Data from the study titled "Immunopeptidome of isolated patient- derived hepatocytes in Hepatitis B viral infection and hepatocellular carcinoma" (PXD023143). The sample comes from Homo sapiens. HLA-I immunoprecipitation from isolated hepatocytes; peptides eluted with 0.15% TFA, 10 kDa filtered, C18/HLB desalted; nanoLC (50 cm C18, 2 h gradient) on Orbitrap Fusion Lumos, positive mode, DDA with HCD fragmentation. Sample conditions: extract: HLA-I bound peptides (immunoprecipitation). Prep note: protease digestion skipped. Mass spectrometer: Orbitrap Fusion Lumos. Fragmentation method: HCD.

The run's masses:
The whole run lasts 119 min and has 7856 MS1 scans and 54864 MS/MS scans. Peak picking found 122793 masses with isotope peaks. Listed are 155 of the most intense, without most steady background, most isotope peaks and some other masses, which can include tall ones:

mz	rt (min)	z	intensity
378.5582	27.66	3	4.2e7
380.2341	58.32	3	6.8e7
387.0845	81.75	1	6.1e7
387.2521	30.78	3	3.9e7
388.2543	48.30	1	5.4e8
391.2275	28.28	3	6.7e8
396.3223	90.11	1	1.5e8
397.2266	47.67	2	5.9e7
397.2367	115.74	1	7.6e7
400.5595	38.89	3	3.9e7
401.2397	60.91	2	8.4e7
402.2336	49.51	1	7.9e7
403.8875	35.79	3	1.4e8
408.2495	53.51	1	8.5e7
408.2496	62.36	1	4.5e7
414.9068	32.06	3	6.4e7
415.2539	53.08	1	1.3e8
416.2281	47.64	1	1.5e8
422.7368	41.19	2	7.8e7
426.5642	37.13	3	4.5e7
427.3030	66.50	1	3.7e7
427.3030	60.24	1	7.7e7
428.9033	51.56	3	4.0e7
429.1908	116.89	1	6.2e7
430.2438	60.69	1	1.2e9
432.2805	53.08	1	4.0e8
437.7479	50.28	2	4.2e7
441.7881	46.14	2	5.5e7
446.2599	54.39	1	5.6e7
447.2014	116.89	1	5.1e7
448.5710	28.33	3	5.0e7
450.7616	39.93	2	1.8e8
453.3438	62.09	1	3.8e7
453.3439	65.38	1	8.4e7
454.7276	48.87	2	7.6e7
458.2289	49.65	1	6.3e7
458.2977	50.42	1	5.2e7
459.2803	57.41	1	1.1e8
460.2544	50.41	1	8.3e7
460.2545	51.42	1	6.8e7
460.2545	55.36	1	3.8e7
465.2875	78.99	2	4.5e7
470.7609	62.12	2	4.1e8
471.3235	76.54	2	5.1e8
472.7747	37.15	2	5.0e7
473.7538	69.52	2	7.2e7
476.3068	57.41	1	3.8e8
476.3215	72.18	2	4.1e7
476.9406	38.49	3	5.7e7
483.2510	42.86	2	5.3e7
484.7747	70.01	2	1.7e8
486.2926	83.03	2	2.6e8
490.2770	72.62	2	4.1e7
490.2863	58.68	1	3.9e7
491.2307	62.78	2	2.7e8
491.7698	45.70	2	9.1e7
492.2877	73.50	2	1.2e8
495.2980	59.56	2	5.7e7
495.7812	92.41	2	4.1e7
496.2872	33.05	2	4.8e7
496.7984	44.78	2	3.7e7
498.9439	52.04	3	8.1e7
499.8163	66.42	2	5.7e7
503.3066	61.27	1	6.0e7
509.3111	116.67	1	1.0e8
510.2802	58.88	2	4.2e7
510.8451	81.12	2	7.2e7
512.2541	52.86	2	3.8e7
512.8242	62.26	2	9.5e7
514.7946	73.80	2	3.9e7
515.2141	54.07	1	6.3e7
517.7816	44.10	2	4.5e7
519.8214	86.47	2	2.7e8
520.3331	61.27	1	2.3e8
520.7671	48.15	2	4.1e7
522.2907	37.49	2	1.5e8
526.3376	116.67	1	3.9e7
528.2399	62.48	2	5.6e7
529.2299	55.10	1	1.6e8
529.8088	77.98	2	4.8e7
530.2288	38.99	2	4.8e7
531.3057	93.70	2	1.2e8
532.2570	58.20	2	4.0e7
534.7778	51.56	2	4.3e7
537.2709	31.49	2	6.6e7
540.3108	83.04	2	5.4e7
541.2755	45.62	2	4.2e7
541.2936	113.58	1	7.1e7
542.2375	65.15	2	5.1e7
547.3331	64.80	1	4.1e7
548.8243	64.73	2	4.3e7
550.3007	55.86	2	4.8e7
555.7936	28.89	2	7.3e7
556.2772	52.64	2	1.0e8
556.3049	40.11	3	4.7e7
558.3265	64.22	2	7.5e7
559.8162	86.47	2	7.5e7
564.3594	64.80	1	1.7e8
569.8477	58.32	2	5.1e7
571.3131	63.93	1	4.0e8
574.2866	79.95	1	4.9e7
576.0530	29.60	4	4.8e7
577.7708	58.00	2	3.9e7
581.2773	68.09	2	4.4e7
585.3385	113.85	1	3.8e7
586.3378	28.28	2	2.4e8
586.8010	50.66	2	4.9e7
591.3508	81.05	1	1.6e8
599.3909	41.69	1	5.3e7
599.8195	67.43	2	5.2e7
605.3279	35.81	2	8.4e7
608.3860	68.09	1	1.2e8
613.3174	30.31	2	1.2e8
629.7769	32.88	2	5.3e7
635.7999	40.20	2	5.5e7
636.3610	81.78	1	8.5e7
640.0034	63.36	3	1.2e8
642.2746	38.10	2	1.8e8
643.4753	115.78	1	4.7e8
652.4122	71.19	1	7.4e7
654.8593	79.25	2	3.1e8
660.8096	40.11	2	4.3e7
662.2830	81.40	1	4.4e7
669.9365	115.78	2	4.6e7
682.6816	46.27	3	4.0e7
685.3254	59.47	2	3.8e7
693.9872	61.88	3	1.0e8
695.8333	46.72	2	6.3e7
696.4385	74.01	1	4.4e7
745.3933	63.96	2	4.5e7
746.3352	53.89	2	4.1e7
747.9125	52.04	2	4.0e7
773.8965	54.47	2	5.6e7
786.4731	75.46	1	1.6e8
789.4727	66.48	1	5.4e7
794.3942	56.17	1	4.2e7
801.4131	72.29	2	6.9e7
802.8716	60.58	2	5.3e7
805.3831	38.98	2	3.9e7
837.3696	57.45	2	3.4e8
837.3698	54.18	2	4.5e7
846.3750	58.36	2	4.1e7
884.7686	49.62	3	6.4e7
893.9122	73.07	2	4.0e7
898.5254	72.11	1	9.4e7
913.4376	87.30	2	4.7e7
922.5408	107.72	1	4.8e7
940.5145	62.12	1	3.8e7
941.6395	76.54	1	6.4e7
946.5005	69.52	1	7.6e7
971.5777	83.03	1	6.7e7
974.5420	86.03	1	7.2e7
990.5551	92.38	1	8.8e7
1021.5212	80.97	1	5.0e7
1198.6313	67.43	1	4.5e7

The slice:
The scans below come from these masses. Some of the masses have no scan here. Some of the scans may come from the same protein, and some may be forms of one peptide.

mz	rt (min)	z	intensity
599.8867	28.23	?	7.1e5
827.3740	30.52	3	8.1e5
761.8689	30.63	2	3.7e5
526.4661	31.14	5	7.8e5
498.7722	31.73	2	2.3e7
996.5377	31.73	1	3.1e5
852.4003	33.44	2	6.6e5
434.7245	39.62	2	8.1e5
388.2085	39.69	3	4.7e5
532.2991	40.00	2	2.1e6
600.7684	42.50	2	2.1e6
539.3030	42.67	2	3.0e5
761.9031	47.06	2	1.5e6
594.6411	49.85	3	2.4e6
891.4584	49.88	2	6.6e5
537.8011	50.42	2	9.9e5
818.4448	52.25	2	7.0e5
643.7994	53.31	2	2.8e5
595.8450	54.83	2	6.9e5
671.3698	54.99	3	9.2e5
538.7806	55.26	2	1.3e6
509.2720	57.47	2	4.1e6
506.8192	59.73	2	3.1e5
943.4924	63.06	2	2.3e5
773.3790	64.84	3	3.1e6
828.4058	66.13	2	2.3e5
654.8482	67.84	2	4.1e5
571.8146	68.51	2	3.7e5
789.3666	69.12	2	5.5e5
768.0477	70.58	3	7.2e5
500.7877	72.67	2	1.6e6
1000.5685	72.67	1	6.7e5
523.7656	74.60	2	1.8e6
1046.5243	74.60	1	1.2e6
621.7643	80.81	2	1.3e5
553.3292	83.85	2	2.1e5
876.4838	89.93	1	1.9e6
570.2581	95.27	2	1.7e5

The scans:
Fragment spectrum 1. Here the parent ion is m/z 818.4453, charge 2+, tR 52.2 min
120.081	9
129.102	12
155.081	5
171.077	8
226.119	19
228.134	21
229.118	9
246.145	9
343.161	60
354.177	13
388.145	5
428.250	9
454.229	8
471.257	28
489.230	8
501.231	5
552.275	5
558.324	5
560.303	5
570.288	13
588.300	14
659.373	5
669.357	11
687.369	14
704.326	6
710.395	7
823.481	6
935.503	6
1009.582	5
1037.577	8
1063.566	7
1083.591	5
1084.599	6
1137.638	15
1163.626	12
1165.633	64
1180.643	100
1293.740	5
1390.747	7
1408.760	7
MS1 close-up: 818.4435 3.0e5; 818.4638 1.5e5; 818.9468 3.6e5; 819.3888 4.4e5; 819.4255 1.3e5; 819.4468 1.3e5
Proposed peptide: LNDLPSQRIQPQQV (0.99)
Fragment matches:
120.081	9	n/a
129.102	12	n/a
155.081	5	n/a
171.077	8	n/a
226.119	19	internal QP
228.134	21	b2
229.118	9	y2-17
246.145	9	y2
343.161	60	b3
354.177	13	internal QPQ
388.145	5	n/a
428.250	9	n/a
454.229	8	y4-17
471.257	28	y4
489.230	8	n/a
501.231	5	n/a
552.275	5	n/a
558.324	5	n/a
560.303	5	n/a
570.288	13	n/a
588.300	14	n/a
659.373	5	n/a
669.357	11	n/a
687.369	14	b12-17^2+
704.326	6	n/a
710.395	7	internal PSQRIQ
823.481	6	n/a
935.503	6	n/a
1009.582	5	a9
1037.577	8	b9
1063.566	7	n/a
1083.591	5	y9
1084.599	6	y9 isotope
1137.638	15	a10
1163.626	12	y10-17
1165.633	64	b10
1180.643	100	y10
1293.740	5	n/a
1390.747	7	b12
1408.760	7	y12

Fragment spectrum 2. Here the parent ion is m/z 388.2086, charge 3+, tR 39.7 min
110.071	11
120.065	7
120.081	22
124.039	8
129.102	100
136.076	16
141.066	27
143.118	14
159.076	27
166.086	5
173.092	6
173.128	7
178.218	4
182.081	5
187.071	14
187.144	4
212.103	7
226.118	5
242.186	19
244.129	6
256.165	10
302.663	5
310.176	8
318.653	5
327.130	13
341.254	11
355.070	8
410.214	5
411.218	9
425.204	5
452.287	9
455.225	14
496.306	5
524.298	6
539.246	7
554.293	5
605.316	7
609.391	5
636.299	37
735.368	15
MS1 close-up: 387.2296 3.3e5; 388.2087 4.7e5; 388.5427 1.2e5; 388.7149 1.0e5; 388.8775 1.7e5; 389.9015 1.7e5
Proposed peptide: GELKVPNDKY (0.99)
Fragment matches:
110.071	11	n/a
120.065	7	n/a
120.081	22	n/a
124.039	8	n/a
129.102	100	n/a
136.076	16	imm(Y)
141.066	27	n/a
143.118	14	n/a
159.076	27	a2
166.086	5	n/a
173.092	6	n/a
173.128	7	n/a
178.218	4	n/a
182.081	5	y1
187.071	14	b2
187.144	4	n/a
212.103	7	n/a
226.118	5	n/a
242.186	19	n/a
244.129	6	n/a
256.165	10	n/a
302.663	5	n/a
310.176	8	y2
318.653	5	y5^2+
327.130	13	internal PND
341.254	11	internal LKV
355.070	8	n/a
410.214	5	n/a
411.218	9	n/a
425.204	5	y3
452.287	9	n/a
455.225	14	internal PNDK
496.306	5	n/a
524.298	6	n/a
539.246	7	y4
554.293	5	n/a
605.316	7	n/a
609.391	5	n/a
636.299	37	y5
735.368	15	y6

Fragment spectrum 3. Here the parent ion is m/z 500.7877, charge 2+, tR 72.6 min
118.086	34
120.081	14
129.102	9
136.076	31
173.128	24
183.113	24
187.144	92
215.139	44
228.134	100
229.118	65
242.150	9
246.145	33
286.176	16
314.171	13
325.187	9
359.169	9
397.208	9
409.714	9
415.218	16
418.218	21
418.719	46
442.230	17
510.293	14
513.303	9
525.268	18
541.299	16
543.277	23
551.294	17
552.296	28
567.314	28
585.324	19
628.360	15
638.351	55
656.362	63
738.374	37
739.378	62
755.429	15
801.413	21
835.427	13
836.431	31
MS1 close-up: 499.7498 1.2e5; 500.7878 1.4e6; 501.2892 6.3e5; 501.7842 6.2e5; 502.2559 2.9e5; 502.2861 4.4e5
Proposed peptide: TLAELGAVQV (0.99)
Fragment matches:
118.086	34	y1
120.081	14	n/a
129.102	9	n/a
136.076	31	n/a
173.128	24	n/a
183.113	24	n/a
187.144	92	a2
215.139	44	b2
228.134	100	y2-18
229.118	65	y2-17
242.150	9	internal LGA
246.145	33	y2
286.176	16	b3
314.171	13	internal LAE
325.187	9	n/a
359.169	9	n/a
397.208	9	b4-18
409.714	9	n/a
415.218	16	b4
418.218	21	n/a
418.719	46	n/a
442.230	17	n/a
510.293	14	b5-18
513.303	9	n/a
525.268	18	n/a
541.299	16	n/a
543.277	23	n/a
551.294	17	n/a
552.296	28	n/a
567.314	28	b6-18
585.324	19	b6
628.360	15	n/a
638.351	55	b7-18
656.362	63	b7
738.374	37	n/a
739.378	62	n/a
755.429	15	b8
801.413	21	n/a
835.427	13	n/a
836.431	31	n/a

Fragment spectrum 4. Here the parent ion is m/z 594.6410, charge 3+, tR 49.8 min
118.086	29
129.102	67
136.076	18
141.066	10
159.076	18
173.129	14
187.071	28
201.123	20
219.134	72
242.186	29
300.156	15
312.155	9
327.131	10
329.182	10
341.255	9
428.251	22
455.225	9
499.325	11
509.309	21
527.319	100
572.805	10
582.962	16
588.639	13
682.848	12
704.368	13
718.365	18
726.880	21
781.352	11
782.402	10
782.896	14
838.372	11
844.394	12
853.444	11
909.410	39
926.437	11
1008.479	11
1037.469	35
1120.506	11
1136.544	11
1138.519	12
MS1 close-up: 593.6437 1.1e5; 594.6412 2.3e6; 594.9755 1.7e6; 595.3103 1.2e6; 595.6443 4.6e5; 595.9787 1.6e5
Proposed peptide: GELKVPNDKYYGAQTV (0.99)
Fragment matches:
118.086	29	y1
129.102	67	n/a
136.076	18	imm(Y)
141.066	10	n/a
159.076	18	a2
173.129	14	n/a
187.071	28	b2
201.123	20	y2-18
219.134	72	y2
242.186	29	internal LK
300.156	15	b3
312.155	9	n/a
327.131	10	internal PND
329.182	10	y3-18
341.255	9	internal LKV
428.251	22	b4
455.225	9	internal PNDK
499.325	11	a5
509.309	21	b5-18
527.319	100	b5
572.805	10	b10^2+
582.962	16	n/a
588.639	13	precursor-18^3+
682.848	12	b12^2+
704.368	13	n/a
718.365	18	b13^2+
726.880	21	n/a
781.352	11	internal PNDKYY
782.402	10	b14^2+
782.896	14	b14^2+ isotope
838.372	11	n/a
844.394	12	n/a
853.444	11	b8
909.410	39	n/a
926.437	11	n/a
1008.479	11	n/a
1037.469	35	n/a
1120.506	11	n/a
1136.544	11	n/a
1138.519	12	n/a

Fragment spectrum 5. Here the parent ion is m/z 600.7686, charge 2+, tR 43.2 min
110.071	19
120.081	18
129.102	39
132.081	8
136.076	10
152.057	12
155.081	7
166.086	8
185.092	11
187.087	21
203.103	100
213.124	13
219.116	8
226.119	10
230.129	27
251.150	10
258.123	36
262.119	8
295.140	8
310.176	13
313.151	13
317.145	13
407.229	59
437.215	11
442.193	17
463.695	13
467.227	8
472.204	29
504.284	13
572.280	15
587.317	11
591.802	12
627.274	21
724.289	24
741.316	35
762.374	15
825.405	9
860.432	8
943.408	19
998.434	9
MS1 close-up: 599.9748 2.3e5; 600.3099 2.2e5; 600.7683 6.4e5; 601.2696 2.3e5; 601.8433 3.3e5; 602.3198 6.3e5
Proposed peptide: no reliable match

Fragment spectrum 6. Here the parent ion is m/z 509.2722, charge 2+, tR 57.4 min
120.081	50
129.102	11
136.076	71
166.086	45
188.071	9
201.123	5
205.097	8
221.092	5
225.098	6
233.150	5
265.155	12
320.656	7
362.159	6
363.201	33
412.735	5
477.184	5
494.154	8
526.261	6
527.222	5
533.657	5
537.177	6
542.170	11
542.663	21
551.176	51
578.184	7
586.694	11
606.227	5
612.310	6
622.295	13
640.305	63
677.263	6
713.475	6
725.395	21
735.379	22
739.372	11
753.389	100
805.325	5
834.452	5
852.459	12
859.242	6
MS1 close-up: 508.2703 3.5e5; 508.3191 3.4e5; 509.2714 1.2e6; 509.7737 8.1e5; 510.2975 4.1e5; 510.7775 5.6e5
Proposed peptide: ISSHTNIVF (0.99)
Fragment matches:
120.081	50	imm(F)
129.102	11	n/a
136.076	71	n/a
166.086	45	y1
188.071	9	n/a
201.123	5	b2
205.097	8	n/a
221.092	5	n/a
225.098	6	internal SH
233.150	5	n/a
265.155	12	y2
320.656	7	b6^2+
362.159	6	n/a
363.201	33	n/a
412.735	5	n/a
477.184	5	n/a
494.154	8	n/a
526.261	6	b5
527.222	5	n/a
533.657	5	n/a
537.177	6	n/a
542.170	11	n/a
542.663	21	n/a
551.176	51	n/a
578.184	7	n/a
586.694	11	n/a
606.227	5	n/a
612.310	6	a6
622.295	13	b6-18
640.305	63	b6
677.263	6	n/a
713.475	6	n/a
725.395	21	a7
735.379	22	b7-18
739.372	11	n/a
753.389	100	b7
805.325	5	n/a
834.452	5	b8-18
852.459	12	b8
859.242	6	n/a

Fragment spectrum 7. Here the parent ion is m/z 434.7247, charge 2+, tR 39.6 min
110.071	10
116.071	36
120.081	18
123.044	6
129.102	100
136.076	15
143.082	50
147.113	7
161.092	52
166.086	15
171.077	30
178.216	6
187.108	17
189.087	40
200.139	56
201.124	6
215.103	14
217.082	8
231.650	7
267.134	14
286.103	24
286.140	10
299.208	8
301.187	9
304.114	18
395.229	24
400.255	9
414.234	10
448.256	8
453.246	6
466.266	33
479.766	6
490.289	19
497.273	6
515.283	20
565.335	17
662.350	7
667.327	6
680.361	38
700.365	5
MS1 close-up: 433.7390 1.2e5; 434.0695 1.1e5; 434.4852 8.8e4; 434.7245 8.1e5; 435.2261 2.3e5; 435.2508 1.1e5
Proposed peptide: STDVAKTF (0.99)
Fragment matches:
110.071	10	n/a
116.071	36	n/a
120.081	18	imm(F)
123.044	6	n/a
129.102	100	n/a
136.076	15	n/a
143.082	50	n/a
147.113	7	n/a
161.092	52	a2
166.086	15	y1
171.077	30	b2-18
178.216	6	n/a
187.108	17	internal DV-28
189.087	40	b2
200.139	56	internal AK
201.124	6	n/a
215.103	14	internal DV
217.082	8	internal TD
231.650	7	n/a
267.134	14	y2
286.103	24	b3-18
286.140	10	internal DVA
299.208	8	internal VAK
301.187	9	internal AKT
304.114	18	b3
395.229	24	y3
400.255	9	internal VAKT
414.234	10	internal DVAK
448.256	8	y4-18
453.246	6	n/a
466.266	33	y4
479.766	6	n/a
490.289	19	n/a
497.273	6	n/a
515.283	20	n/a
565.335	17	y5
662.350	7	y6-18
667.327	6	n/a
680.361	38	y6
700.365	5	n/a

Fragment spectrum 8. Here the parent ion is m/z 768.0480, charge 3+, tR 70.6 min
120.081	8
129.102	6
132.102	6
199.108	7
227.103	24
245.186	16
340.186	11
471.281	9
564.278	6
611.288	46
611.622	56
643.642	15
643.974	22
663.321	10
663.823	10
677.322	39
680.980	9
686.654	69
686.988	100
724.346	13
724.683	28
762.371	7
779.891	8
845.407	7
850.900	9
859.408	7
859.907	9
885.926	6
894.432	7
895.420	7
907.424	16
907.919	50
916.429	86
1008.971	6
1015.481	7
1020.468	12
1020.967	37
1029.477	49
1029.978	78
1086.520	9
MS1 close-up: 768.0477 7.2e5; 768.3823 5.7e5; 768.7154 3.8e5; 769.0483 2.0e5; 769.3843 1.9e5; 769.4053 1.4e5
Proposed peptide: [Acetyl]-MNPDLRRERDSASFNPELL (0.90)
Fragment matches:
120.081	8	imm(F)
129.102	6	n/a
132.102	6	y1
199.108	7	n/a
227.103	24	n/a
245.186	16	y2
340.186	11	internal PEL
471.281	9	y4
564.278	6	n/a
611.288	46	n/a
611.622	56	n/a
643.642	15	n/a
643.974	22	n/a
663.321	10	b10^2+
663.823	10	b10^2+ isotope
677.322	39	n/a
680.980	9	n/a
686.654	69	n/a
686.988	100	n/a
724.346	13	n/a
724.683	28	n/a
762.371	7	precursor-17^3+
779.891	8	n/a
845.407	7	n/a
850.900	9	b14-17^2+
859.408	7	b14^2+
859.907	9	b14^2+ isotope
885.926	6	n/a
894.432	7	n/a
895.420	7	n/a
907.424	16	b15-18^2+
907.919	50	b15-17^2+
916.429	86	b15^2+
1008.971	6	n/a
1015.481	7	n/a
1020.468	12	b17-18^2+
1020.967	37	b17-17^2+
1029.477	49	b17^2+
1029.978	78	b17^2+ isotope
1086.520	9	n/a

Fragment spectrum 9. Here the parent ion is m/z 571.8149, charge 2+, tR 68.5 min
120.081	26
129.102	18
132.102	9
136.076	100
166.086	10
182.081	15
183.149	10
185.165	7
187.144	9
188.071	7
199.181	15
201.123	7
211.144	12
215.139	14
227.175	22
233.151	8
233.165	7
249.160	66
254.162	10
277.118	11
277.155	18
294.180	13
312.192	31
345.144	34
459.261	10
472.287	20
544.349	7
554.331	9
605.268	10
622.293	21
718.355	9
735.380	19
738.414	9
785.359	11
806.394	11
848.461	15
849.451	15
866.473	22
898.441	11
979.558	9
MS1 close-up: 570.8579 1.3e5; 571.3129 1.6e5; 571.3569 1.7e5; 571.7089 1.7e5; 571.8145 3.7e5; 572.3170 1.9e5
Proposed peptide: YLQDQHLLL (0.99)
Fragment matches:
120.081	26	n/a
129.102	18	n/a
132.102	9	y1
136.076	100	imm(Y)
166.086	10	n/a
182.081	15	n/a
183.149	10	n/a
185.165	7	n/a
187.144	9	n/a
188.071	7	n/a
199.181	15	n/a
201.123	7	n/a
211.144	12	n/a
215.139	14	n/a
227.175	22	y2-18
233.151	8	n/a
233.165	7	n/a
249.160	66	a2
254.162	10	n/a
277.118	11	n/a
277.155	18	b2
294.180	13	n/a
312.192	31	n/a
345.144	34	n/a
459.261	10	n/a
472.287	20	n/a
544.349	7	n/a
554.331	9	n/a
605.268	10	n/a
622.293	21	n/a
718.355	9	n/a
735.380	19	n/a
738.414	9	y6
785.359	11	b6
806.394	11	n/a
848.461	15	y7-18
849.451	15	y7-17
866.473	22	y7
898.441	11	b7
979.558	9	y8

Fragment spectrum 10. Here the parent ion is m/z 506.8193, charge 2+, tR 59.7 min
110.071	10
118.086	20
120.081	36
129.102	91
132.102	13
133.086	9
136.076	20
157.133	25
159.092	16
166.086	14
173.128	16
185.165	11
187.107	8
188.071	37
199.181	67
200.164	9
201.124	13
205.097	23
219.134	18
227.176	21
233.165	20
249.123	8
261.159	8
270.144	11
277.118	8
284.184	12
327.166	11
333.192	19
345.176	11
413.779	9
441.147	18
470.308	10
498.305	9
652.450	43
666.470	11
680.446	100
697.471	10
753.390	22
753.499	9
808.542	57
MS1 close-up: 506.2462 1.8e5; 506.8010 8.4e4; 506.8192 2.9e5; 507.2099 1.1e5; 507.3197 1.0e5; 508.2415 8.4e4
Proposed peptide: VTRLPIKW (0.99)
Fragment matches:
110.071	10	n/a
118.086	20	n/a
120.081	36	n/a
129.102	91	n/a
132.102	13	n/a
133.086	9	n/a
136.076	20	n/a
157.133	25	n/a
159.092	16	imm(W)
166.086	14	n/a
173.128	16	a2
185.165	11	n/a
187.107	8	n/a
188.071	37	n/a
199.181	67	n/a
200.164	9	n/a
201.124	13	b2
205.097	23	y1
219.134	18	n/a
227.176	21	n/a
233.165	20	n/a
249.123	8	n/a
261.159	8	n/a
270.144	11	n/a
277.118	8	n/a
284.184	12	b5^2+
327.166	11	n/a
333.192	19	y2
345.176	11	n/a
413.779	9	n/a
441.147	18	n/a
470.308	10	b4
498.305	9	precursor-17^2+
652.450	43	a6
666.470	11	n/a
680.446	100	b6
697.471	10	n/a
753.390	22	n/a
753.499	9	n/a
808.542	57	b7

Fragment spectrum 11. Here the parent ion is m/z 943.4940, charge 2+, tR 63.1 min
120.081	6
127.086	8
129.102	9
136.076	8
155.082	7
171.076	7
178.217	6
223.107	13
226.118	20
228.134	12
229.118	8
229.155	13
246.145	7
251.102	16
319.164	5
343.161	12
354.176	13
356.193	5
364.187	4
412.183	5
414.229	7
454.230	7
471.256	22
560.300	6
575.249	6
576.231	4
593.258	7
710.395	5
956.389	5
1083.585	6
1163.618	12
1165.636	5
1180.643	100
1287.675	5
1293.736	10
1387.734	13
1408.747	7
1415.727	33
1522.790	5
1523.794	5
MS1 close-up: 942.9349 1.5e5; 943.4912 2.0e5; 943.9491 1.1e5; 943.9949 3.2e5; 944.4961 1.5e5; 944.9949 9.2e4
Compared with scan 1, this peptide measures about 250.10 Da heavier. Shared peaks include scan 1's y2, y4, y9, y10 and y12. Moved by the same mass: scan 1's b3 to 593.258 (b5 here), b9 to 1287.675 (b11 here), b10 to 1415.727 (b12 here).
Proposed peptide: SYLNDLPSQRIQPQQV (0.99)
Fragment matches:
120.081	6	n/a
127.086	8	n/a
129.102	9	n/a
136.076	8	imm(Y)
155.082	7	n/a
171.076	7	n/a
178.217	6	n/a
223.107	13	a2
226.118	20	internal QP
228.134	12	y2-18
229.118	8	y2-17
229.155	13	n/a
246.145	7	y2
251.102	16	b2
319.164	5	n/a
343.161	12	internal LND
354.176	13	internal QPQ
356.193	5	y3-18
364.187	4	b3
412.183	5	n/a
414.229	7	n/a
454.230	7	y4-17
471.256	22	y4
560.300	6	n/a
575.249	6	b5-18
576.231	4	b5-17
593.258	7	b5
710.395	5	internal PSQRIQ
956.389	5	n/a
1083.585	6	y9
1163.618	12	y10-17
1165.636	5	n/a
1180.643	100	y10
1287.675	5	b11
1293.736	10	y11
1387.734	13	a12
1408.747	7	y12
1415.727	33	b12
1522.790	5	y13
1523.794	5	y13 isotope

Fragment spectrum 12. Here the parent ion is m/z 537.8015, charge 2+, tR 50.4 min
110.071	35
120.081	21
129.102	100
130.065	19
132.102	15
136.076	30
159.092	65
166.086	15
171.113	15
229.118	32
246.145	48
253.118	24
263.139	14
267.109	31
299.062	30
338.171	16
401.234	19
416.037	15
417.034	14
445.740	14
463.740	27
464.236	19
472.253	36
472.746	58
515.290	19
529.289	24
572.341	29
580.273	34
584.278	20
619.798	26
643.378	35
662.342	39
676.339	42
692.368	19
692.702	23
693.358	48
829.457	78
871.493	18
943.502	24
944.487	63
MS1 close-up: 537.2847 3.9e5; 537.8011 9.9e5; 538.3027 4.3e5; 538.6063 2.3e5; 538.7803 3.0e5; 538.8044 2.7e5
Proposed peptide: KSKEVAWNL (0.99)
Fragment matches:
110.071	35	n/a
120.081	21	n/a
129.102	100	n/a
130.065	19	n/a
132.102	15	y1
136.076	30	n/a
159.092	65	imm(W)
166.086	15	n/a
171.113	15	n/a
229.118	32	y2-17
246.145	48	y2
253.118	24	n/a
263.139	14	n/a
267.109	31	n/a
299.062	30	n/a
338.171	16	n/a
401.234	19	n/a
416.037	15	n/a
417.034	14	n/a
445.740	14	n/a
463.740	27	b8-17^2+
464.236	19	n/a
472.253	36	b8^2+
472.746	58	n/a
515.290	19	n/a
529.289	24	precursor-17^2+
572.341	29	b5
580.273	34	n/a
584.278	20	n/a
619.798	26	n/a
643.378	35	b6
662.342	39	n/a
676.339	42	n/a
692.368	19	n/a
692.702	23	n/a
693.358	48	n/a
829.457	78	b7
871.493	18	n/a
943.502	24	b8
944.487	63	n/a

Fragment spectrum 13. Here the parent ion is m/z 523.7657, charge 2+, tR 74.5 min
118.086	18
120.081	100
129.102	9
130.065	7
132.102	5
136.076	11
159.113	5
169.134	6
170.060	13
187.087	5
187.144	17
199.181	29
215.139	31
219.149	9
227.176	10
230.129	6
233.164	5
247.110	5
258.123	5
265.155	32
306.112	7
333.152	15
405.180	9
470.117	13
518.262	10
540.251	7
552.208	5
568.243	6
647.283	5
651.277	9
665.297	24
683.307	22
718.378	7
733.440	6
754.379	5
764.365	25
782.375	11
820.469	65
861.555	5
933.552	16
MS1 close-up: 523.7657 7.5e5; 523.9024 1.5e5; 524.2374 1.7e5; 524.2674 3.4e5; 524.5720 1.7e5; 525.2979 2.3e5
Proposed peptide: LTYGTM[Oxidation]VFV (0.99)
Fragment matches:
118.086	18	y1
120.081	100	imm(F)
129.102	9	n/a
130.065	7	n/a
132.102	5	n/a
136.076	11	imm(Y)
159.113	5	n/a
169.134	6	n/a
170.060	13	n/a
187.087	5	n/a
187.144	17	a2
199.181	29	n/a
215.139	31	b2
219.149	9	n/a
227.176	10	n/a
230.129	6	n/a
233.164	5	n/a
247.110	5	internal M[Oxidation]V
258.123	5	n/a
265.155	32	y2
306.112	7	internal GTM[Oxidation]
333.152	15	n/a
405.180	9	internal GTM[Oxidation]V
470.117	13	n/a
518.262	10	b5-18
540.251	7	n/a
552.208	5	n/a
568.243	6	n/a
647.283	5	n/a
651.277	9	n/a
665.297	24	b6-18
683.307	22	b6
718.378	7	b7-64
733.440	6	n/a
754.379	5	a7
764.365	25	b7-18
782.375	11	b7
820.469	65	n/a
861.555	5	n/a
933.552	16	n/a

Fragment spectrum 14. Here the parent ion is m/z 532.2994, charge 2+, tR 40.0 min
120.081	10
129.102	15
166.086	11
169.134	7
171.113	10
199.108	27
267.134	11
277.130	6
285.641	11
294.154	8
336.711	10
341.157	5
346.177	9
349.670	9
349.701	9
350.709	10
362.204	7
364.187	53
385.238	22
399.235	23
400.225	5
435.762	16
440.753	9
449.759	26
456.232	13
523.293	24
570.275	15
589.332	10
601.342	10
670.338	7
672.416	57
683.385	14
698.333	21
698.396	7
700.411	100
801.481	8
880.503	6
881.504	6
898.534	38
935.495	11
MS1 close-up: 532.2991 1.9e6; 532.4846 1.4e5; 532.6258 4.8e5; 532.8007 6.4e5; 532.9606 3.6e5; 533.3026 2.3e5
Proposed peptide: KTRTNVPTF (0.99)
Fragment matches:
120.081	10	imm(F)
129.102	15	n/a
166.086	11	y1
169.134	7	n/a
171.113	10	internal PT-28
199.108	27	internal PT
267.134	11	y2
277.130	6	n/a
285.641	11	n/a
294.154	8	n/a
336.711	10	n/a
341.157	5	n/a
346.177	9	y3-18
349.670	9	n/a
349.701	9	n/a
350.709	10	b6^2+
362.204	7	n/a
364.187	53	y3
385.238	22	n/a
399.235	23	b7^2+
400.225	5	n/a
435.762	16	n/a
440.753	9	b8-18^2+
449.759	26	b8^2+
456.232	13	n/a
523.293	24	precursor-18^2+
570.275	15	n/a
589.332	10	n/a
601.342	10	b5
670.338	7	n/a
672.416	57	a6
683.385	14	b6-17
698.333	21	n/a
698.396	7	n/a
700.411	100	b6
801.481	8	n/a
880.503	6	b8-18
881.504	6	b8-18 isotope
898.534	38	n/a
935.495	11	y8
Looks chimeric with: NRGQNQPVLNITNK/3 at m/z 532.63, with y3 362.204, b4 456.232, b5 570.275, y5 589.332, b6 698.333, y7 801.481, y8 898.534

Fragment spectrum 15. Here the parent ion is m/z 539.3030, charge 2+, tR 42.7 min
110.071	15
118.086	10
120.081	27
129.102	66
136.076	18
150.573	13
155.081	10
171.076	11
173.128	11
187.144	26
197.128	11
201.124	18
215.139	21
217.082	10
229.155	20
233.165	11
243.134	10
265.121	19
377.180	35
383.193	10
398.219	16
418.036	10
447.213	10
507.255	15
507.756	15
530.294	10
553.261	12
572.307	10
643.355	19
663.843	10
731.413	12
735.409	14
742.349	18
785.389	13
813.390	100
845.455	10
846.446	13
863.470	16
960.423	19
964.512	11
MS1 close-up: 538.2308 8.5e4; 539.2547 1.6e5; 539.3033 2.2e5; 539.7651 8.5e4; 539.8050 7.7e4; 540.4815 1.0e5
Proposed peptide: ITQLKM[Oxidation]LNT (0.99)
Fragment matches:
110.071	15	n/a
118.086	10	n/a
120.081	27	n/a
129.102	66	n/a
136.076	18	n/a
150.573	13	n/a
155.081	10	n/a
171.076	11	n/a
173.128	11	n/a
187.144	26	a2
197.128	11	b2-18
201.124	18	n/a
215.139	21	b2
217.082	10	y2-17
229.155	20	n/a
233.165	11	n/a
243.134	10	n/a
265.121	19	n/a
377.180	35	n/a
383.193	10	n/a
398.219	16	n/a
418.036	10	n/a
447.213	10	n/a
507.255	15	n/a
507.756	15	n/a
530.294	10	precursor-18^2+
553.261	12	n/a
572.307	10	n/a
643.355	19	n/a
663.843	10	n/a
731.413	12	b6
735.409	14	y6
742.349	18	n/a
785.389	13	n/a
813.390	100	n/a
845.455	10	y7-18
846.446	13	y7-17
863.470	16	y7
960.423	19	n/a
964.512	11	y8
Looks chimeric with: FLHETGGAM[Oxidation]V/2 at m/z 539.26, with y1 118.086, y2 265.121, b3 398.219, b7 742.349, b8 813.390, b9 960.423

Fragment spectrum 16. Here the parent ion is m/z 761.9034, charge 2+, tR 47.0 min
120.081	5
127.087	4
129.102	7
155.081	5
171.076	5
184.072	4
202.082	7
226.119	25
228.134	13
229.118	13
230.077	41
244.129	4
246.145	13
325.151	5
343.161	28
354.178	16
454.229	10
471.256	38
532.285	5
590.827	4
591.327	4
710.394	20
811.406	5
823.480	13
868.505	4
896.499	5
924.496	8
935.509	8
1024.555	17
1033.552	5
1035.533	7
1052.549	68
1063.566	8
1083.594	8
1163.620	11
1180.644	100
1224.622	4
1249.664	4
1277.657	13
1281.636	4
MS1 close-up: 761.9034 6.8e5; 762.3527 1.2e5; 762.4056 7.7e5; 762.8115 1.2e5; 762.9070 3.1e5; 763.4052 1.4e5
Against scan 1, this peptide measures about 113.08 Da lighter. The peaks in common include scan 1's y2, y4, y9 and y10. Moved by the same mass: scan 1's b3 to 230.077 (b2 here), b9 to 924.496 (b8 here), b10 to 1052.549 (b9 here), b12 to 1277.657 (b11 here).
Proposed peptide: NDLPSQRIQPQQV (0.99)
Fragment matches:
120.081	5	n/a
127.087	4	n/a
129.102	7	n/a
155.081	5	n/a
171.076	5	n/a
184.072	4	n/a
202.082	7	a2
226.119	25	internal QP
228.134	13	y2-18
229.118	13	y2-17
230.077	41	b2
244.129	4	n/a
246.145	13	y2
325.151	5	b3-18
343.161	28	b3
354.178	16	internal QPQ
454.229	10	y4-17
471.256	38	y4
532.285	5	n/a
590.827	4	y10^2+
591.327	4	y10^2+ isotope
710.394	20	internal PSQRIQ
811.406	5	b7
823.480	13	n/a
868.505	4	y7
896.499	5	a8
924.496	8	b8
935.509	8	n/a
1024.555	17	a9
1033.552	5	n/a
1035.533	7	n/a
1052.549	68	b9
1063.566	8	n/a
1083.594	8	y9
1163.620	11	y10-17
1180.644	100	y10
1224.622	4	n/a
1249.664	4	a11
1277.657	13	b11
1281.636	4	n/a

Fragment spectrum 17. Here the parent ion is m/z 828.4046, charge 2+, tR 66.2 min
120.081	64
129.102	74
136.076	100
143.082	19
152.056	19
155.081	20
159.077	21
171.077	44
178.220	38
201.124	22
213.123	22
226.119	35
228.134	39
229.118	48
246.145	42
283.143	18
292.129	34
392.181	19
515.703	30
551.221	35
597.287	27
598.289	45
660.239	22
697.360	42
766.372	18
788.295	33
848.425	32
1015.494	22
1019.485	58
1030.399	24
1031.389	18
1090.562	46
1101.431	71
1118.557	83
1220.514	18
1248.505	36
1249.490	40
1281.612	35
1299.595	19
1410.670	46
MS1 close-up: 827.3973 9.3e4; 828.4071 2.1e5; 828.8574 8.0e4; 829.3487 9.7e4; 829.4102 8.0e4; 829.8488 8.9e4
Proposed peptide: GSVLGRYDGNVYENL (0.90)
Fragment matches:
120.081	64	n/a
129.102	74	n/a
136.076	100	imm(Y)
143.082	19	n/a
152.056	19	n/a
155.081	20	n/a
159.077	21	n/a
171.077	44	n/a
178.220	38	n/a
201.124	22	n/a
213.123	22	n/a
226.119	35	b3-18
228.134	39	y2-18
229.118	48	y2-17
246.145	42	y2
283.143	18	n/a
292.129	34	n/a
392.181	19	internal VYE
515.703	30	n/a
551.221	35	n/a
597.287	27	n/a
598.289	45	n/a
660.239	22	n/a
697.360	42	n/a
766.372	18	n/a
788.295	33	n/a
848.425	32	b8
1015.494	22	n/a
1019.485	58	b10
1030.399	24	n/a
1031.389	18	n/a
1090.562	46	a11
1101.431	71	n/a
1118.557	83	b11
1220.514	18	n/a
1248.505	36	n/a
1249.490	40	n/a
1281.612	35	b12
1299.595	19	y11
1410.670	46	b13

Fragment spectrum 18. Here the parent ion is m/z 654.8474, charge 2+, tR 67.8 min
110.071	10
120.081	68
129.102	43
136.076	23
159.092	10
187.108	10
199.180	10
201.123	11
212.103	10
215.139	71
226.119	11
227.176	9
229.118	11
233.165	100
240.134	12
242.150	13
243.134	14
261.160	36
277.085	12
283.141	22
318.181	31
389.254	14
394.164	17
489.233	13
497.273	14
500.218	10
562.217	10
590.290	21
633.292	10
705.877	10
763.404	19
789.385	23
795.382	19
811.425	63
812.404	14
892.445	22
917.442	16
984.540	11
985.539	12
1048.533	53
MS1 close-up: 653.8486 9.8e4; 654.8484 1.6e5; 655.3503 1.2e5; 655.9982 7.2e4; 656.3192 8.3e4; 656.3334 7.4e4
Proposed peptide: FLGVEM[Oxidation]EKVQL (0.90)
Fragment matches:
110.071	10	n/a
120.081	68	imm(F)
129.102	43	n/a
136.076	23	n/a
159.092	10	n/a
187.108	10	n/a
199.180	10	n/a
201.123	11	n/a
212.103	10	n/a
215.139	71	n/a
226.119	11	n/a
227.176	9	n/a
229.118	11	n/a
233.165	100	a2
240.134	12	n/a
242.150	13	y2-18
243.134	14	y2-17
261.160	36	b2
277.085	12	n/a
283.141	22	n/a
318.181	31	b3
389.254	14	n/a
394.164	17	n/a
489.233	13	n/a
497.273	14	n/a
500.218	10	n/a
562.217	10	n/a
590.290	21	n/a
633.292	10	n/a
705.877	10	n/a
763.404	19	y6
789.385	23	n/a
795.382	19	n/a
811.425	63	n/a
812.404	14	n/a
892.445	22	y7
917.442	16	n/a
984.540	11	y9-64
985.539	12	b9-64
1048.533	53	y9

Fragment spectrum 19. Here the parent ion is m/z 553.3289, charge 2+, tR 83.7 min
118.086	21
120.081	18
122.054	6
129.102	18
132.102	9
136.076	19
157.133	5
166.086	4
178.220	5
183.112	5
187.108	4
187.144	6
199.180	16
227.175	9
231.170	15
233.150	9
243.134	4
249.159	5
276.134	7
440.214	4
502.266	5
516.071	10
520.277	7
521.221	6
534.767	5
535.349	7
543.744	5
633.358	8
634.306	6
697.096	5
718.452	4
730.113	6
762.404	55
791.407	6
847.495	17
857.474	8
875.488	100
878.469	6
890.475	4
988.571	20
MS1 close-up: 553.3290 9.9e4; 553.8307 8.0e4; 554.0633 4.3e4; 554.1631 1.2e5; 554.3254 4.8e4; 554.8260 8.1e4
Proposed peptide: KLYDLELIV (0.90)
Fragment matches:
118.086	21	y1
120.081	18	n/a
122.054	6	n/a
129.102	18	n/a
132.102	9	n/a
136.076	19	imm(Y)
157.133	5	n/a
166.086	4	n/a
178.220	5	n/a
183.112	5	n/a
187.108	4	n/a
187.144	6	n/a
199.180	16	internal LI-28
227.175	9	internal LI
231.170	15	y2
233.150	9	n/a
243.134	4	internal LE
249.159	5	n/a
276.134	7	n/a
440.214	4	n/a
502.266	5	b4-18
516.071	10	n/a
520.277	7	b4
521.221	6	internal YDLE
534.767	5	n/a
535.349	7	n/a
543.744	5	n/a
633.358	8	b5
634.306	6	n/a
697.096	5	n/a
718.452	4	n/a
730.113	6	n/a
762.404	55	b6
791.407	6	n/a
847.495	17	a7
857.474	8	b7-18
875.488	100	b7
878.469	6	n/a
890.475	4	n/a
988.571	20	b8

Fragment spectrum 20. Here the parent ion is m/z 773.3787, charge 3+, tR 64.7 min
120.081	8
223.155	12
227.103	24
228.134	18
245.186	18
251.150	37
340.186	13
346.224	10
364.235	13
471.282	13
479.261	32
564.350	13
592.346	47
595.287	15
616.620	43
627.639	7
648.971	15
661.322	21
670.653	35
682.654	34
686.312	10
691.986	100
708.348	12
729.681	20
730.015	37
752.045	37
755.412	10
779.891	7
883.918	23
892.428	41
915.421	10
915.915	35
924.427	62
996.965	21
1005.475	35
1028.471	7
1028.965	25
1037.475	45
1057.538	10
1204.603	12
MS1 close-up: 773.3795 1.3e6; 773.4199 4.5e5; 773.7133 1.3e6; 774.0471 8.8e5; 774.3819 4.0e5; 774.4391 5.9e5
Relative to scan 8, this peptide measures about 15.99 Da heavier. The peaks in common include that scan's y2 and y4. Shifted by that mass, divided by the ion's charge: scan 8's b15^2+ to 924.427, b17^2+ to 1037.475.
Proposed peptide: [Acetyl]-M[Oxidation]NPDLRRERDSASFNPELL (0.60)
Fragment matches:
120.081	8	imm(F)
223.155	12	n/a
227.103	24	n/a
228.134	18	n/a
245.186	18	y2
251.150	37	n/a
340.186	13	internal PEL
346.224	10	n/a
364.235	13	n/a
471.282	13	y4
479.261	32	n/a
564.350	13	n/a
592.346	47	n/a
595.287	15	n/a
616.620	43	n/a
627.639	7	n/a
648.971	15	n/a
661.322	21	n/a
670.653	35	n/a
682.654	34	n/a
686.312	10	n/a
691.986	100	n/a
708.348	12	n/a
729.681	20	n/a
730.015	37	n/a
752.045	37	precursor-64^3+
755.412	10	n/a
779.891	7	n/a
883.918	23	n/a
892.428	41	n/a
915.421	10	b15-18^2+
915.915	35	b15-17^2+
924.427	62	b15^2+
996.965	21	n/a
1005.475	35	n/a
1028.471	7	b17-18^2+
1028.965	25	b17-17^2+
1037.475	45	b17^2+
1057.538	10	n/a
1204.603	12	n/a

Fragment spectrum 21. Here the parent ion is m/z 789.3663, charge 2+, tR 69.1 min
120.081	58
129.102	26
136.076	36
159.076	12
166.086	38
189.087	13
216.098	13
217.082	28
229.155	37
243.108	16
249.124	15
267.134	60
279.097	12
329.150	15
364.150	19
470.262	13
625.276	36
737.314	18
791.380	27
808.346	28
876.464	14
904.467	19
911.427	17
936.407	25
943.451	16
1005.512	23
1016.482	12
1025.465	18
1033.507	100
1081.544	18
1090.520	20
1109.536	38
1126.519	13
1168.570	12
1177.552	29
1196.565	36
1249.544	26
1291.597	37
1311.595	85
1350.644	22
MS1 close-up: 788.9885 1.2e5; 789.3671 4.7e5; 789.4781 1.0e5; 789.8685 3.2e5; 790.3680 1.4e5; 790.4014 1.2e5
Proposed peptide: ASQNSFRIEYDTF (0.99)
Fragment matches:
120.081	58	imm(F)
129.102	26	n/a
136.076	36	imm(Y)
159.076	12	b2
166.086	38	y1
189.087	13	internal DT-28
216.098	13	internal SQ
217.082	28	internal DT
229.155	37	n/a
243.108	16	internal QN
249.124	15	y2-18
267.134	60	y2
279.097	12	internal YD
329.150	15	n/a
364.150	19	y3-18
470.262	13	n/a
625.276	36	n/a
737.314	18	n/a
791.380	27	b7
808.346	28	n/a
876.464	14	a8
904.467	19	b8
911.427	17	n/a
936.407	25	n/a
943.451	16	y7
1005.512	23	a9
1016.482	12	b9-17
1025.465	18	n/a
1033.507	100	b9
1081.544	18	n/a
1090.520	20	y8
1109.536	38	n/a
1126.519	13	n/a
1168.570	12	a10
1177.552	29	y9
1196.565	36	b10
1249.544	26	n/a
1291.597	37	y10
1311.595	85	b11
1350.644	22	n/a

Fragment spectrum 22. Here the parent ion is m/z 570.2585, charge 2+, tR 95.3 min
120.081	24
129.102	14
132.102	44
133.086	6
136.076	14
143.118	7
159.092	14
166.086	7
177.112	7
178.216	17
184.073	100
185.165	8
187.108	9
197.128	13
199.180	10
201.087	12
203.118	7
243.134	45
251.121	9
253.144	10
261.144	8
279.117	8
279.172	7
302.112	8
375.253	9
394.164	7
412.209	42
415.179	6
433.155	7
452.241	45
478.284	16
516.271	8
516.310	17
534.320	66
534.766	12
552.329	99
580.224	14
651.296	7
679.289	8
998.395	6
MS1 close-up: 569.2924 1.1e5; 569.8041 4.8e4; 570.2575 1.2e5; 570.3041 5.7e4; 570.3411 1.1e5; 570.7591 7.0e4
Proposed peptide: FMWDVAEEL (0.99)
Fragment matches:
120.081	24	imm(F)
129.102	14	n/a
132.102	44	y1
133.086	6	n/a
136.076	14	n/a
143.118	7	n/a
159.092	14	imm(W)
166.086	7	n/a
177.112	7	n/a
178.216	17	n/a
184.073	100	n/a
185.165	8	n/a
187.108	9	n/a
197.128	13	n/a
199.180	10	n/a
201.087	12	n/a
203.118	7	n/a
243.134	45	y2-18
251.121	9	a2
253.144	10	n/a
261.144	8	y2
279.117	8	b2
279.172	7	n/a
302.112	8	n/a
375.253	9	n/a
394.164	7	n/a
412.209	42	n/a
415.179	6	n/a
433.155	7	internal MWD
452.241	45	n/a
478.284	16	n/a
516.271	8	n/a
516.310	17	n/a
534.320	66	n/a
534.766	12	n/a
552.329	99	n/a
580.224	14	b4
651.296	7	a5
679.289	8	b5
998.395	6	n/a

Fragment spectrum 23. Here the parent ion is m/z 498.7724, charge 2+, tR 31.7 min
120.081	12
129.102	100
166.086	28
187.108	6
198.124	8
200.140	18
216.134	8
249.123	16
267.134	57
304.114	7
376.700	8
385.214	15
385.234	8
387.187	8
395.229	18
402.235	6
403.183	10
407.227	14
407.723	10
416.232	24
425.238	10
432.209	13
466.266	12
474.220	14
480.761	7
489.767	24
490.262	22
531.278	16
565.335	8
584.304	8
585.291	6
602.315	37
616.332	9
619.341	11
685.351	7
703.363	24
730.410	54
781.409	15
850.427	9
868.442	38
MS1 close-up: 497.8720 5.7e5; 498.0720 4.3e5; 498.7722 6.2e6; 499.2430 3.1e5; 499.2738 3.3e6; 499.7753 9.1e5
Against scan 7, this peptide measures about 128.10 Da heavier. Shared peaks include that scan's y1, y2, y3, y4 and y5. Shifted by that mass: scan 7's b3 to 432.209 (b4 here).
Proposed peptide: KSTDVAKTF (0.99)
Fragment matches:
120.081	12	imm(F)
129.102	100	n/a
166.086	28	y1
187.108	6	n/a
198.124	8	b2-18
200.140	18	internal AK
216.134	8	b2
249.123	16	y2-18
267.134	57	y2
304.114	7	internal STD
376.700	8	n/a
385.214	15	n/a
385.234	8	n/a
387.187	8	internal TDVA
395.229	18	y3
402.235	6	n/a
403.183	10	internal STDV
407.227	14	b8-18^2+
407.723	10	b8-17^2+
416.232	24	b8^2+
425.238	10	n/a
432.209	13	b4
466.266	12	y4
474.220	14	n/a
480.761	7	n/a
489.767	24	precursor-18^2+
490.262	22	precursor-17^2+
531.278	16	b5
565.335	8	y5
584.304	8	b6-18
585.291	6	b6-17
602.315	37	b6
616.332	9	n/a
619.341	11	n/a
685.351	7	n/a
703.363	24	n/a
730.410	54	b7
781.409	15	y7
850.427	9	y8-18
868.442	38	y8

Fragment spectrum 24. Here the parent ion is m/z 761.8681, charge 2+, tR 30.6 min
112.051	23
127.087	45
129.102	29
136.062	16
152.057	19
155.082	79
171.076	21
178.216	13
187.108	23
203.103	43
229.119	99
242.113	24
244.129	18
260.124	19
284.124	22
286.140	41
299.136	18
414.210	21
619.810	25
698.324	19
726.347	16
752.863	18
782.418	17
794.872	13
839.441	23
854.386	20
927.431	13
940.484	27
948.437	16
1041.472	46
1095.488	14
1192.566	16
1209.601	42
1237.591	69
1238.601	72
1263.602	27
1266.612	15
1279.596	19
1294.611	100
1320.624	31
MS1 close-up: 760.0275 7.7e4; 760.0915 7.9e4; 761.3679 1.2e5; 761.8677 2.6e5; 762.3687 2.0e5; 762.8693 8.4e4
Proposed peptide: unidentified

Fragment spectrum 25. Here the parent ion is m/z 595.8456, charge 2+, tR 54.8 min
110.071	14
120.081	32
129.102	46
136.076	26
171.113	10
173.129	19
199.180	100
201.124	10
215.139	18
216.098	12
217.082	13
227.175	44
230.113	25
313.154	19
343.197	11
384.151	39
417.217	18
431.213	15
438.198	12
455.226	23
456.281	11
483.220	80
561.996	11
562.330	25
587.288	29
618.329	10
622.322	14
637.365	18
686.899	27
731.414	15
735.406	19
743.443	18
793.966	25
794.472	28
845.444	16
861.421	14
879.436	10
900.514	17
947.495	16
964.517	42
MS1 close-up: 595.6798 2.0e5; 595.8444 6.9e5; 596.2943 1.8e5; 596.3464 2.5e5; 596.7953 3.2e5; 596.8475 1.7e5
Proposed peptide: LITQLKM[Oxidation]LNT (0.90)
Fragment matches:
110.071	14	n/a
120.081	32	n/a
129.102	46	n/a
136.076	26	n/a
171.113	10	n/a
173.129	19	n/a
199.180	100	a2
201.124	10	n/a
215.139	18	n/a
216.098	12	y2-18
217.082	13	y2-17
227.175	44	b2
230.113	25	n/a
313.154	19	n/a
343.197	11	internal ITQ
384.151	39	n/a
417.217	18	n/a
431.213	15	n/a
438.198	12	n/a
455.226	23	n/a
456.281	11	b4
483.220	80	n/a
561.996	11	n/a
562.330	25	n/a
587.288	29	n/a
618.329	10	n/a
622.322	14	y5
637.365	18	n/a
686.899	27	n/a
731.414	15	n/a
735.406	19	y6
743.443	18	n/a
793.966	25	n/a
794.472	28	n/a
845.444	16	n/a
861.421	14	n/a
879.436	10	n/a
900.514	17	y8-64
947.495	16	n/a
964.517	42	y8

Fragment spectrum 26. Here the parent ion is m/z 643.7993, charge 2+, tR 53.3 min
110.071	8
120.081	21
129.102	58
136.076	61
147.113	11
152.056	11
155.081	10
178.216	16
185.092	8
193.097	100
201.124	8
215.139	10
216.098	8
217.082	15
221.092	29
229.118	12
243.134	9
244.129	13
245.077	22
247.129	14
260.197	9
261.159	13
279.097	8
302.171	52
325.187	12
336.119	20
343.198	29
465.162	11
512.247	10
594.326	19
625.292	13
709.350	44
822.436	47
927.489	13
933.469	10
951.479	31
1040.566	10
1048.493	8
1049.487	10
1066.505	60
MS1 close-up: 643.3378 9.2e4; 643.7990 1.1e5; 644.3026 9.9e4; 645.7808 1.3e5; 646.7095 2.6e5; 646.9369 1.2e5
Proposed peptide: GYDEIDNGYLK (0.99)
Fragment matches:
110.071	8	n/a
120.081	21	n/a
129.102	58	y1-18
136.076	61	imm(Y)
147.113	11	y1
152.056	11	n/a
155.081	10	n/a
178.216	16	n/a
185.092	8	n/a
193.097	100	a2
201.124	8	internal ID-28
215.139	10	internal EI-28
216.098	8	n/a
217.082	15	internal DE-28
221.092	29	b2
229.118	12	internal ID
243.134	9	internal EI
244.129	13	n/a
245.077	22	internal DE
247.129	14	n/a
260.197	9	y2
261.159	13	n/a
279.097	8	internal YD
302.171	52	n/a
325.187	12	n/a
336.119	20	b3
343.198	29	n/a
465.162	11	b4
512.247	10	n/a
594.326	19	y5
625.292	13	n/a
709.350	44	y6
822.436	47	y7
927.489	13	n/a
933.469	10	y8-18
951.479	31	y8
1040.566	10	n/a
1048.493	8	y9-18
1049.487	10	y9-17
1066.505	60	y9

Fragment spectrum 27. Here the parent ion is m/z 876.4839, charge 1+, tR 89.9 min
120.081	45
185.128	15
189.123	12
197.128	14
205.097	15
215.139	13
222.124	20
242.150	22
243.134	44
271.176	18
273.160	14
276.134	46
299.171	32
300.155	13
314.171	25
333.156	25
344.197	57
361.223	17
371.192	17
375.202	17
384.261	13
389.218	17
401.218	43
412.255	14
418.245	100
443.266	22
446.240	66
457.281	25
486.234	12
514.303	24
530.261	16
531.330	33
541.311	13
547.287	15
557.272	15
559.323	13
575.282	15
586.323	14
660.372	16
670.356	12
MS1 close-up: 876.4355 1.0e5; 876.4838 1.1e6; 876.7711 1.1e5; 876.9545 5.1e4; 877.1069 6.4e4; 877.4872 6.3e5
Proposed peptide: IGQFLEAV (0.55); else GLFGALEAV (0.35)
Fragment matches (first sequence):
120.081	45	imm(F)
185.128	15	n/a
189.123	12	y2
197.128	14	n/a
205.097	15	n/a
215.139	13	n/a
222.124	20	n/a
242.150	22	n/a
243.134	44	n/a
271.176	18	a3
273.160	14	n/a
276.134	46	n/a
299.171	32	b3
300.155	13	y3-18
314.171	25	internal LEA
333.156	25	internal GQF
344.197	57	n/a
361.223	17	n/a
371.192	17	n/a
375.202	17	n/a
384.261	13	n/a
389.218	17	internal QFL
401.218	43	n/a
412.255	14	n/a
418.245	100	a4
443.266	22	n/a
446.240	66	b4
457.281	25	n/a
486.234	12	n/a
514.303	24	n/a
530.261	16	n/a
531.330	33	a5
541.311	13	b5-18
547.287	15	n/a
557.272	15	n/a
559.323	13	b5
575.282	15	n/a
586.323	14	n/a
660.372	16	n/a
670.356	12	b6-18

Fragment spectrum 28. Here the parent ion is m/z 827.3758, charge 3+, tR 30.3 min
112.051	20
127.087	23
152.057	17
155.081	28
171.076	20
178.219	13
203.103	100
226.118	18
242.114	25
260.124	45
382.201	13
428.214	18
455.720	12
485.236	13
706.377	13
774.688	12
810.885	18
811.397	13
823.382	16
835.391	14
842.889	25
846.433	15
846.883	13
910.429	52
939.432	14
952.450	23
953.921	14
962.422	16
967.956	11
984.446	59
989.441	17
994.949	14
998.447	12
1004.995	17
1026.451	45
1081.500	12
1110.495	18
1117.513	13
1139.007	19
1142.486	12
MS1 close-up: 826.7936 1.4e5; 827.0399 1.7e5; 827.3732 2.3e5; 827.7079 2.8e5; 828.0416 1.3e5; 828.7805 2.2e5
Proposed peptide: no peptide assigned

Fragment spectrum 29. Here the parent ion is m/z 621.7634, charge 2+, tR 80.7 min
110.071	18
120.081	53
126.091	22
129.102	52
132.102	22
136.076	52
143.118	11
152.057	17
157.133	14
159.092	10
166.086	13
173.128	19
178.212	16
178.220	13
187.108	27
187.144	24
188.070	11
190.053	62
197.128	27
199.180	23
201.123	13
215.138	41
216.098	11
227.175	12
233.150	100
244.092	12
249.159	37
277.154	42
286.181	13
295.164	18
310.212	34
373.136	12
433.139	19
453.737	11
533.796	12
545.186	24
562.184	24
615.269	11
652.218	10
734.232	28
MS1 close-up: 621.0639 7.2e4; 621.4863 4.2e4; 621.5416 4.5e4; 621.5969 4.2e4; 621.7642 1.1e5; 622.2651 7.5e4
Proposed peptide: [Acetyl]-M[Oxidation]QDEDGYITL (0.99)
Fragment matches:
110.071	18	n/a
120.081	53	n/a
126.091	22	n/a
129.102	52	n/a
132.102	22	y1
136.076	52	imm(Y)
143.118	11	n/a
152.057	17	n/a
157.133	14	n/a
159.092	10	n/a
166.086	13	n/a
173.128	19	n/a
178.212	16	n/a
178.220	13	n/a
187.108	27	n/a
187.144	24	n/a
188.070	11	n/a
190.053	62	b1
197.128	27	n/a
199.180	23	n/a
201.123	13	n/a
215.138	41	y2-18
216.098	11	n/a
227.175	12	n/a
233.150	100	y2
244.092	12	n/a
249.159	37	n/a
277.154	42	n/a
286.181	13	n/a
295.164	18	n/a
310.212	34	n/a
373.136	12	internal QDE
433.139	19	b3
453.737	11	n/a
533.796	12	n/a
545.186	24	n/a
562.184	24	b4
615.269	11	n/a
652.218	10	n/a
734.232	28	b6

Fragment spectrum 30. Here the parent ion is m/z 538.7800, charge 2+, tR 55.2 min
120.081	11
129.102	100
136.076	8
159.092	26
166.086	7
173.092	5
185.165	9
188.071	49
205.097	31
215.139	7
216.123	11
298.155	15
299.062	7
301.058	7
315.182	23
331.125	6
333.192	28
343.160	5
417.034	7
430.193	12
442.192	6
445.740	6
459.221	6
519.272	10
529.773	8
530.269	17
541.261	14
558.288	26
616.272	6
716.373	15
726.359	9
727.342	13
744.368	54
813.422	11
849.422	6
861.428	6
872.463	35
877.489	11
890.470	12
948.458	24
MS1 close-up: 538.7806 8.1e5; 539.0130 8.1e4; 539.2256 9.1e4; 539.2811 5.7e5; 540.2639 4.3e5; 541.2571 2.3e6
Proposed peptide: KSNEVWKW (0.99)
Fragment matches:
120.081	11	n/a
129.102	100	n/a
136.076	8	n/a
159.092	26	imm(W)
166.086	7	n/a
173.092	5	n/a
185.165	9	n/a
188.071	49	n/a
205.097	31	y1
215.139	7	n/a
216.123	11	n/a
298.155	15	n/a
299.062	7	n/a
301.058	7	n/a
315.182	23	y2-18
331.125	6	internal SNE
333.192	28	y2
343.160	5	internal NEV
417.034	7	n/a
430.193	12	internal SNEV
442.192	6	b4-17
445.740	6	n/a
459.221	6	b4
519.272	10	y3
529.773	8	precursor-18^2+
530.269	17	precursor-17^2+
541.261	14	b5-17
558.288	26	b5
616.272	6	n/a
716.373	15	a6
726.359	9	b6-18
727.342	13	b6-17
744.368	54	b6
813.422	11	n/a
849.422	6	n/a
861.428	6	y6
872.463	35	b7
877.489	11	n/a
890.470	12	n/a
948.458	24	y7

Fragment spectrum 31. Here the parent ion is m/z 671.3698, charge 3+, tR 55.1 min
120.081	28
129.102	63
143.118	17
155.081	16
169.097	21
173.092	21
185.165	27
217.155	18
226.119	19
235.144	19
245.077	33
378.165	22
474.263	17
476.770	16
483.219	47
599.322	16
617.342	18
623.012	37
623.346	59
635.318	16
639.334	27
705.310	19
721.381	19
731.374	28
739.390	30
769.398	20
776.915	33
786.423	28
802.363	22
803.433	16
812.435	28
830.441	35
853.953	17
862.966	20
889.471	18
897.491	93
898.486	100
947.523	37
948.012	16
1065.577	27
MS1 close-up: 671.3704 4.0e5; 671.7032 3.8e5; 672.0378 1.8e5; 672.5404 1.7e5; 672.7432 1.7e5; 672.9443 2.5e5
Proposed peptide: [Acetyl]-ASGNARIGKPAPDFKATAVV (0.90)
Fragment matches:
120.081	28	imm(F)
129.102	63	n/a
143.118	17	n/a
155.081	16	n/a
169.097	21	internal PA
173.092	21	a2
185.165	27	n/a
217.155	18	y2
226.119	19	n/a
235.144	19	n/a
245.077	33	n/a
378.165	22	n/a
474.263	17	y9^2+
476.770	16	n/a
483.219	47	n/a
599.322	16	n/a
617.342	18	n/a
623.012	37	n/a
623.346	59	n/a
635.318	16	n/a
639.334	27	b13^2+
705.310	19	n/a
721.381	19	n/a
731.374	28	n/a
739.390	30	n/a
769.398	20	b8
776.915	33	b15^2+
786.423	28	n/a
802.363	22	n/a
803.433	16	b16-18^2+
812.435	28	b16^2+
830.441	35	n/a
853.953	17	b17-18^2+
862.966	20	b17^2+
889.471	18	b18-18^2+
897.491	93	b9
898.486	100	b18^2+
947.523	37	y9
948.012	16	b19^2+
1065.577	27	b11

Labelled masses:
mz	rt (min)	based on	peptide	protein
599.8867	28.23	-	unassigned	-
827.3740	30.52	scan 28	unassigned	-
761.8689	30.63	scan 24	unassigned	-
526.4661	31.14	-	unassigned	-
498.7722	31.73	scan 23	KSTDVAKTF	LCP1
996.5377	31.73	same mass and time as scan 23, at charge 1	KSTDVAKTF	LCP1
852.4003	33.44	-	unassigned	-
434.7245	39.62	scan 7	STDVAKTF	LCP1
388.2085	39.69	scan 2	GELKVPNDKY	FH
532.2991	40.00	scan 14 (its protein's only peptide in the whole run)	KTRTNVPTF	S100PBP (rests on one peptide)
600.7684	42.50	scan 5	unassigned	-
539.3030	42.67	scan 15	ITQLKM[Oxidation]LNT	MT-ATP8
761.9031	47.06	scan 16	NDLPSQRIQPQQV	ACOX1
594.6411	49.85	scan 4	GELKVPNDKYYGAQTV	FH
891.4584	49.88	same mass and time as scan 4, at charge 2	GELKVPNDKYYGAQTV	FH
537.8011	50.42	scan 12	KSKEVAWNL	ACOX1
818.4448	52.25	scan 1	LNDLPSQRIQPQQV	ACOX1
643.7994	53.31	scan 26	GYDEIDNGYLK	ACOX1
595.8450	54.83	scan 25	LITQLKM[Oxidation]LNT	MT-ATP8
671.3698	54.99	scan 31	[Acetyl]-ASGNARIGKPAPDFKATAVV	PRDX2
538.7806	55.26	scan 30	KSNEVWKW	CLEC1B
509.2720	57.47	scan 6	ISSHTNIVF	PRCP
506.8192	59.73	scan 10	VTRLPIKW	PTK2B
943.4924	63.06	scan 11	SYLNDLPSQRIQPQQV	ACOX1
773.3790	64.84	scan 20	[Acetyl]-M[Oxidation]NPDLRRERDSASFNPELL (uncertain)	ACOX1, if the peptide is right
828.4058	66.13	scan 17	GSVLGRYDGNVYENL	ACOX1
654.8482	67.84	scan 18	FLGVEM[Oxidation]EKVQL	IQGAP2
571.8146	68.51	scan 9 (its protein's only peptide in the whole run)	YLQDQHLLL	INPPL1 (rests on one peptide)
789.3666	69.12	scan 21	ASQNSFRIEYDTF	FH
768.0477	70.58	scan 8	[Acetyl]-MNPDLRRERDSASFNPELL	ACOX1
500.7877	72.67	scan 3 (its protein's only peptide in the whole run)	TLAELGAVQV	GPT (rests on one peptide)
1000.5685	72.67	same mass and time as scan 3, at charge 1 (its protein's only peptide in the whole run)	TLAELGAVQV	GPT (rests on one peptide)
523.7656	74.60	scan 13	LTYGTM[Oxidation]VFV	ACOX1
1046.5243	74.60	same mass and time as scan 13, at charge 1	LTYGTM[Oxidation]VFV	ACOX1
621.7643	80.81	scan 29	[Acetyl]-M[Oxidation]QDEDGYITL	CLEC1B
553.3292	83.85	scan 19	KLYDLELIV	-
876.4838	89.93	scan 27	IGQFLEAV (uncertain)	-
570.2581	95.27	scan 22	FMWDVAEEL	PRCP

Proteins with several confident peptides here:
- Scans 1, 8, 11, 12, 13, 16, 17 and 26: 8 peptides of Peroxisomal acyl-coenzyme A oxidase 1 (ACOX1, Q15067). These scans cover residues 1-19, 231-241, 273-281, 453-468, 510-518 and 618-632 of its 660 residues. Scan 20 may belong here too.
- Scans 2, 4 and 21: 3 peptides of Fumarate hydratase, mitochondrial (FH, P07954). These scans cover residues 45-73 of its 510 residues.
- Scans 6 and 22: 2 peptides of Lysosomal Pro-X carboxypeptidase (PRCP, P42785). These scans cover residues 105-113 and 416-424 of its 496 residues.
- Scans 7 and 23: 2 peptides of Plastin-2 (LCP1, P13796). These scans cover residues 82-90 of its 627 residues.
- Scans 15 and 25: 2 peptides of ATP synthase F(0) complex subunit 8 (MT-ATP8, P03928). These scans cover residues 22-31 of its 68 residues.
- Scans 29 and 30: 2 peptides of C-type lectin domain family 1 member B (CLEC1B, Q9P126). These scans cover residues 1-10 and 165-172 of its 229 residues.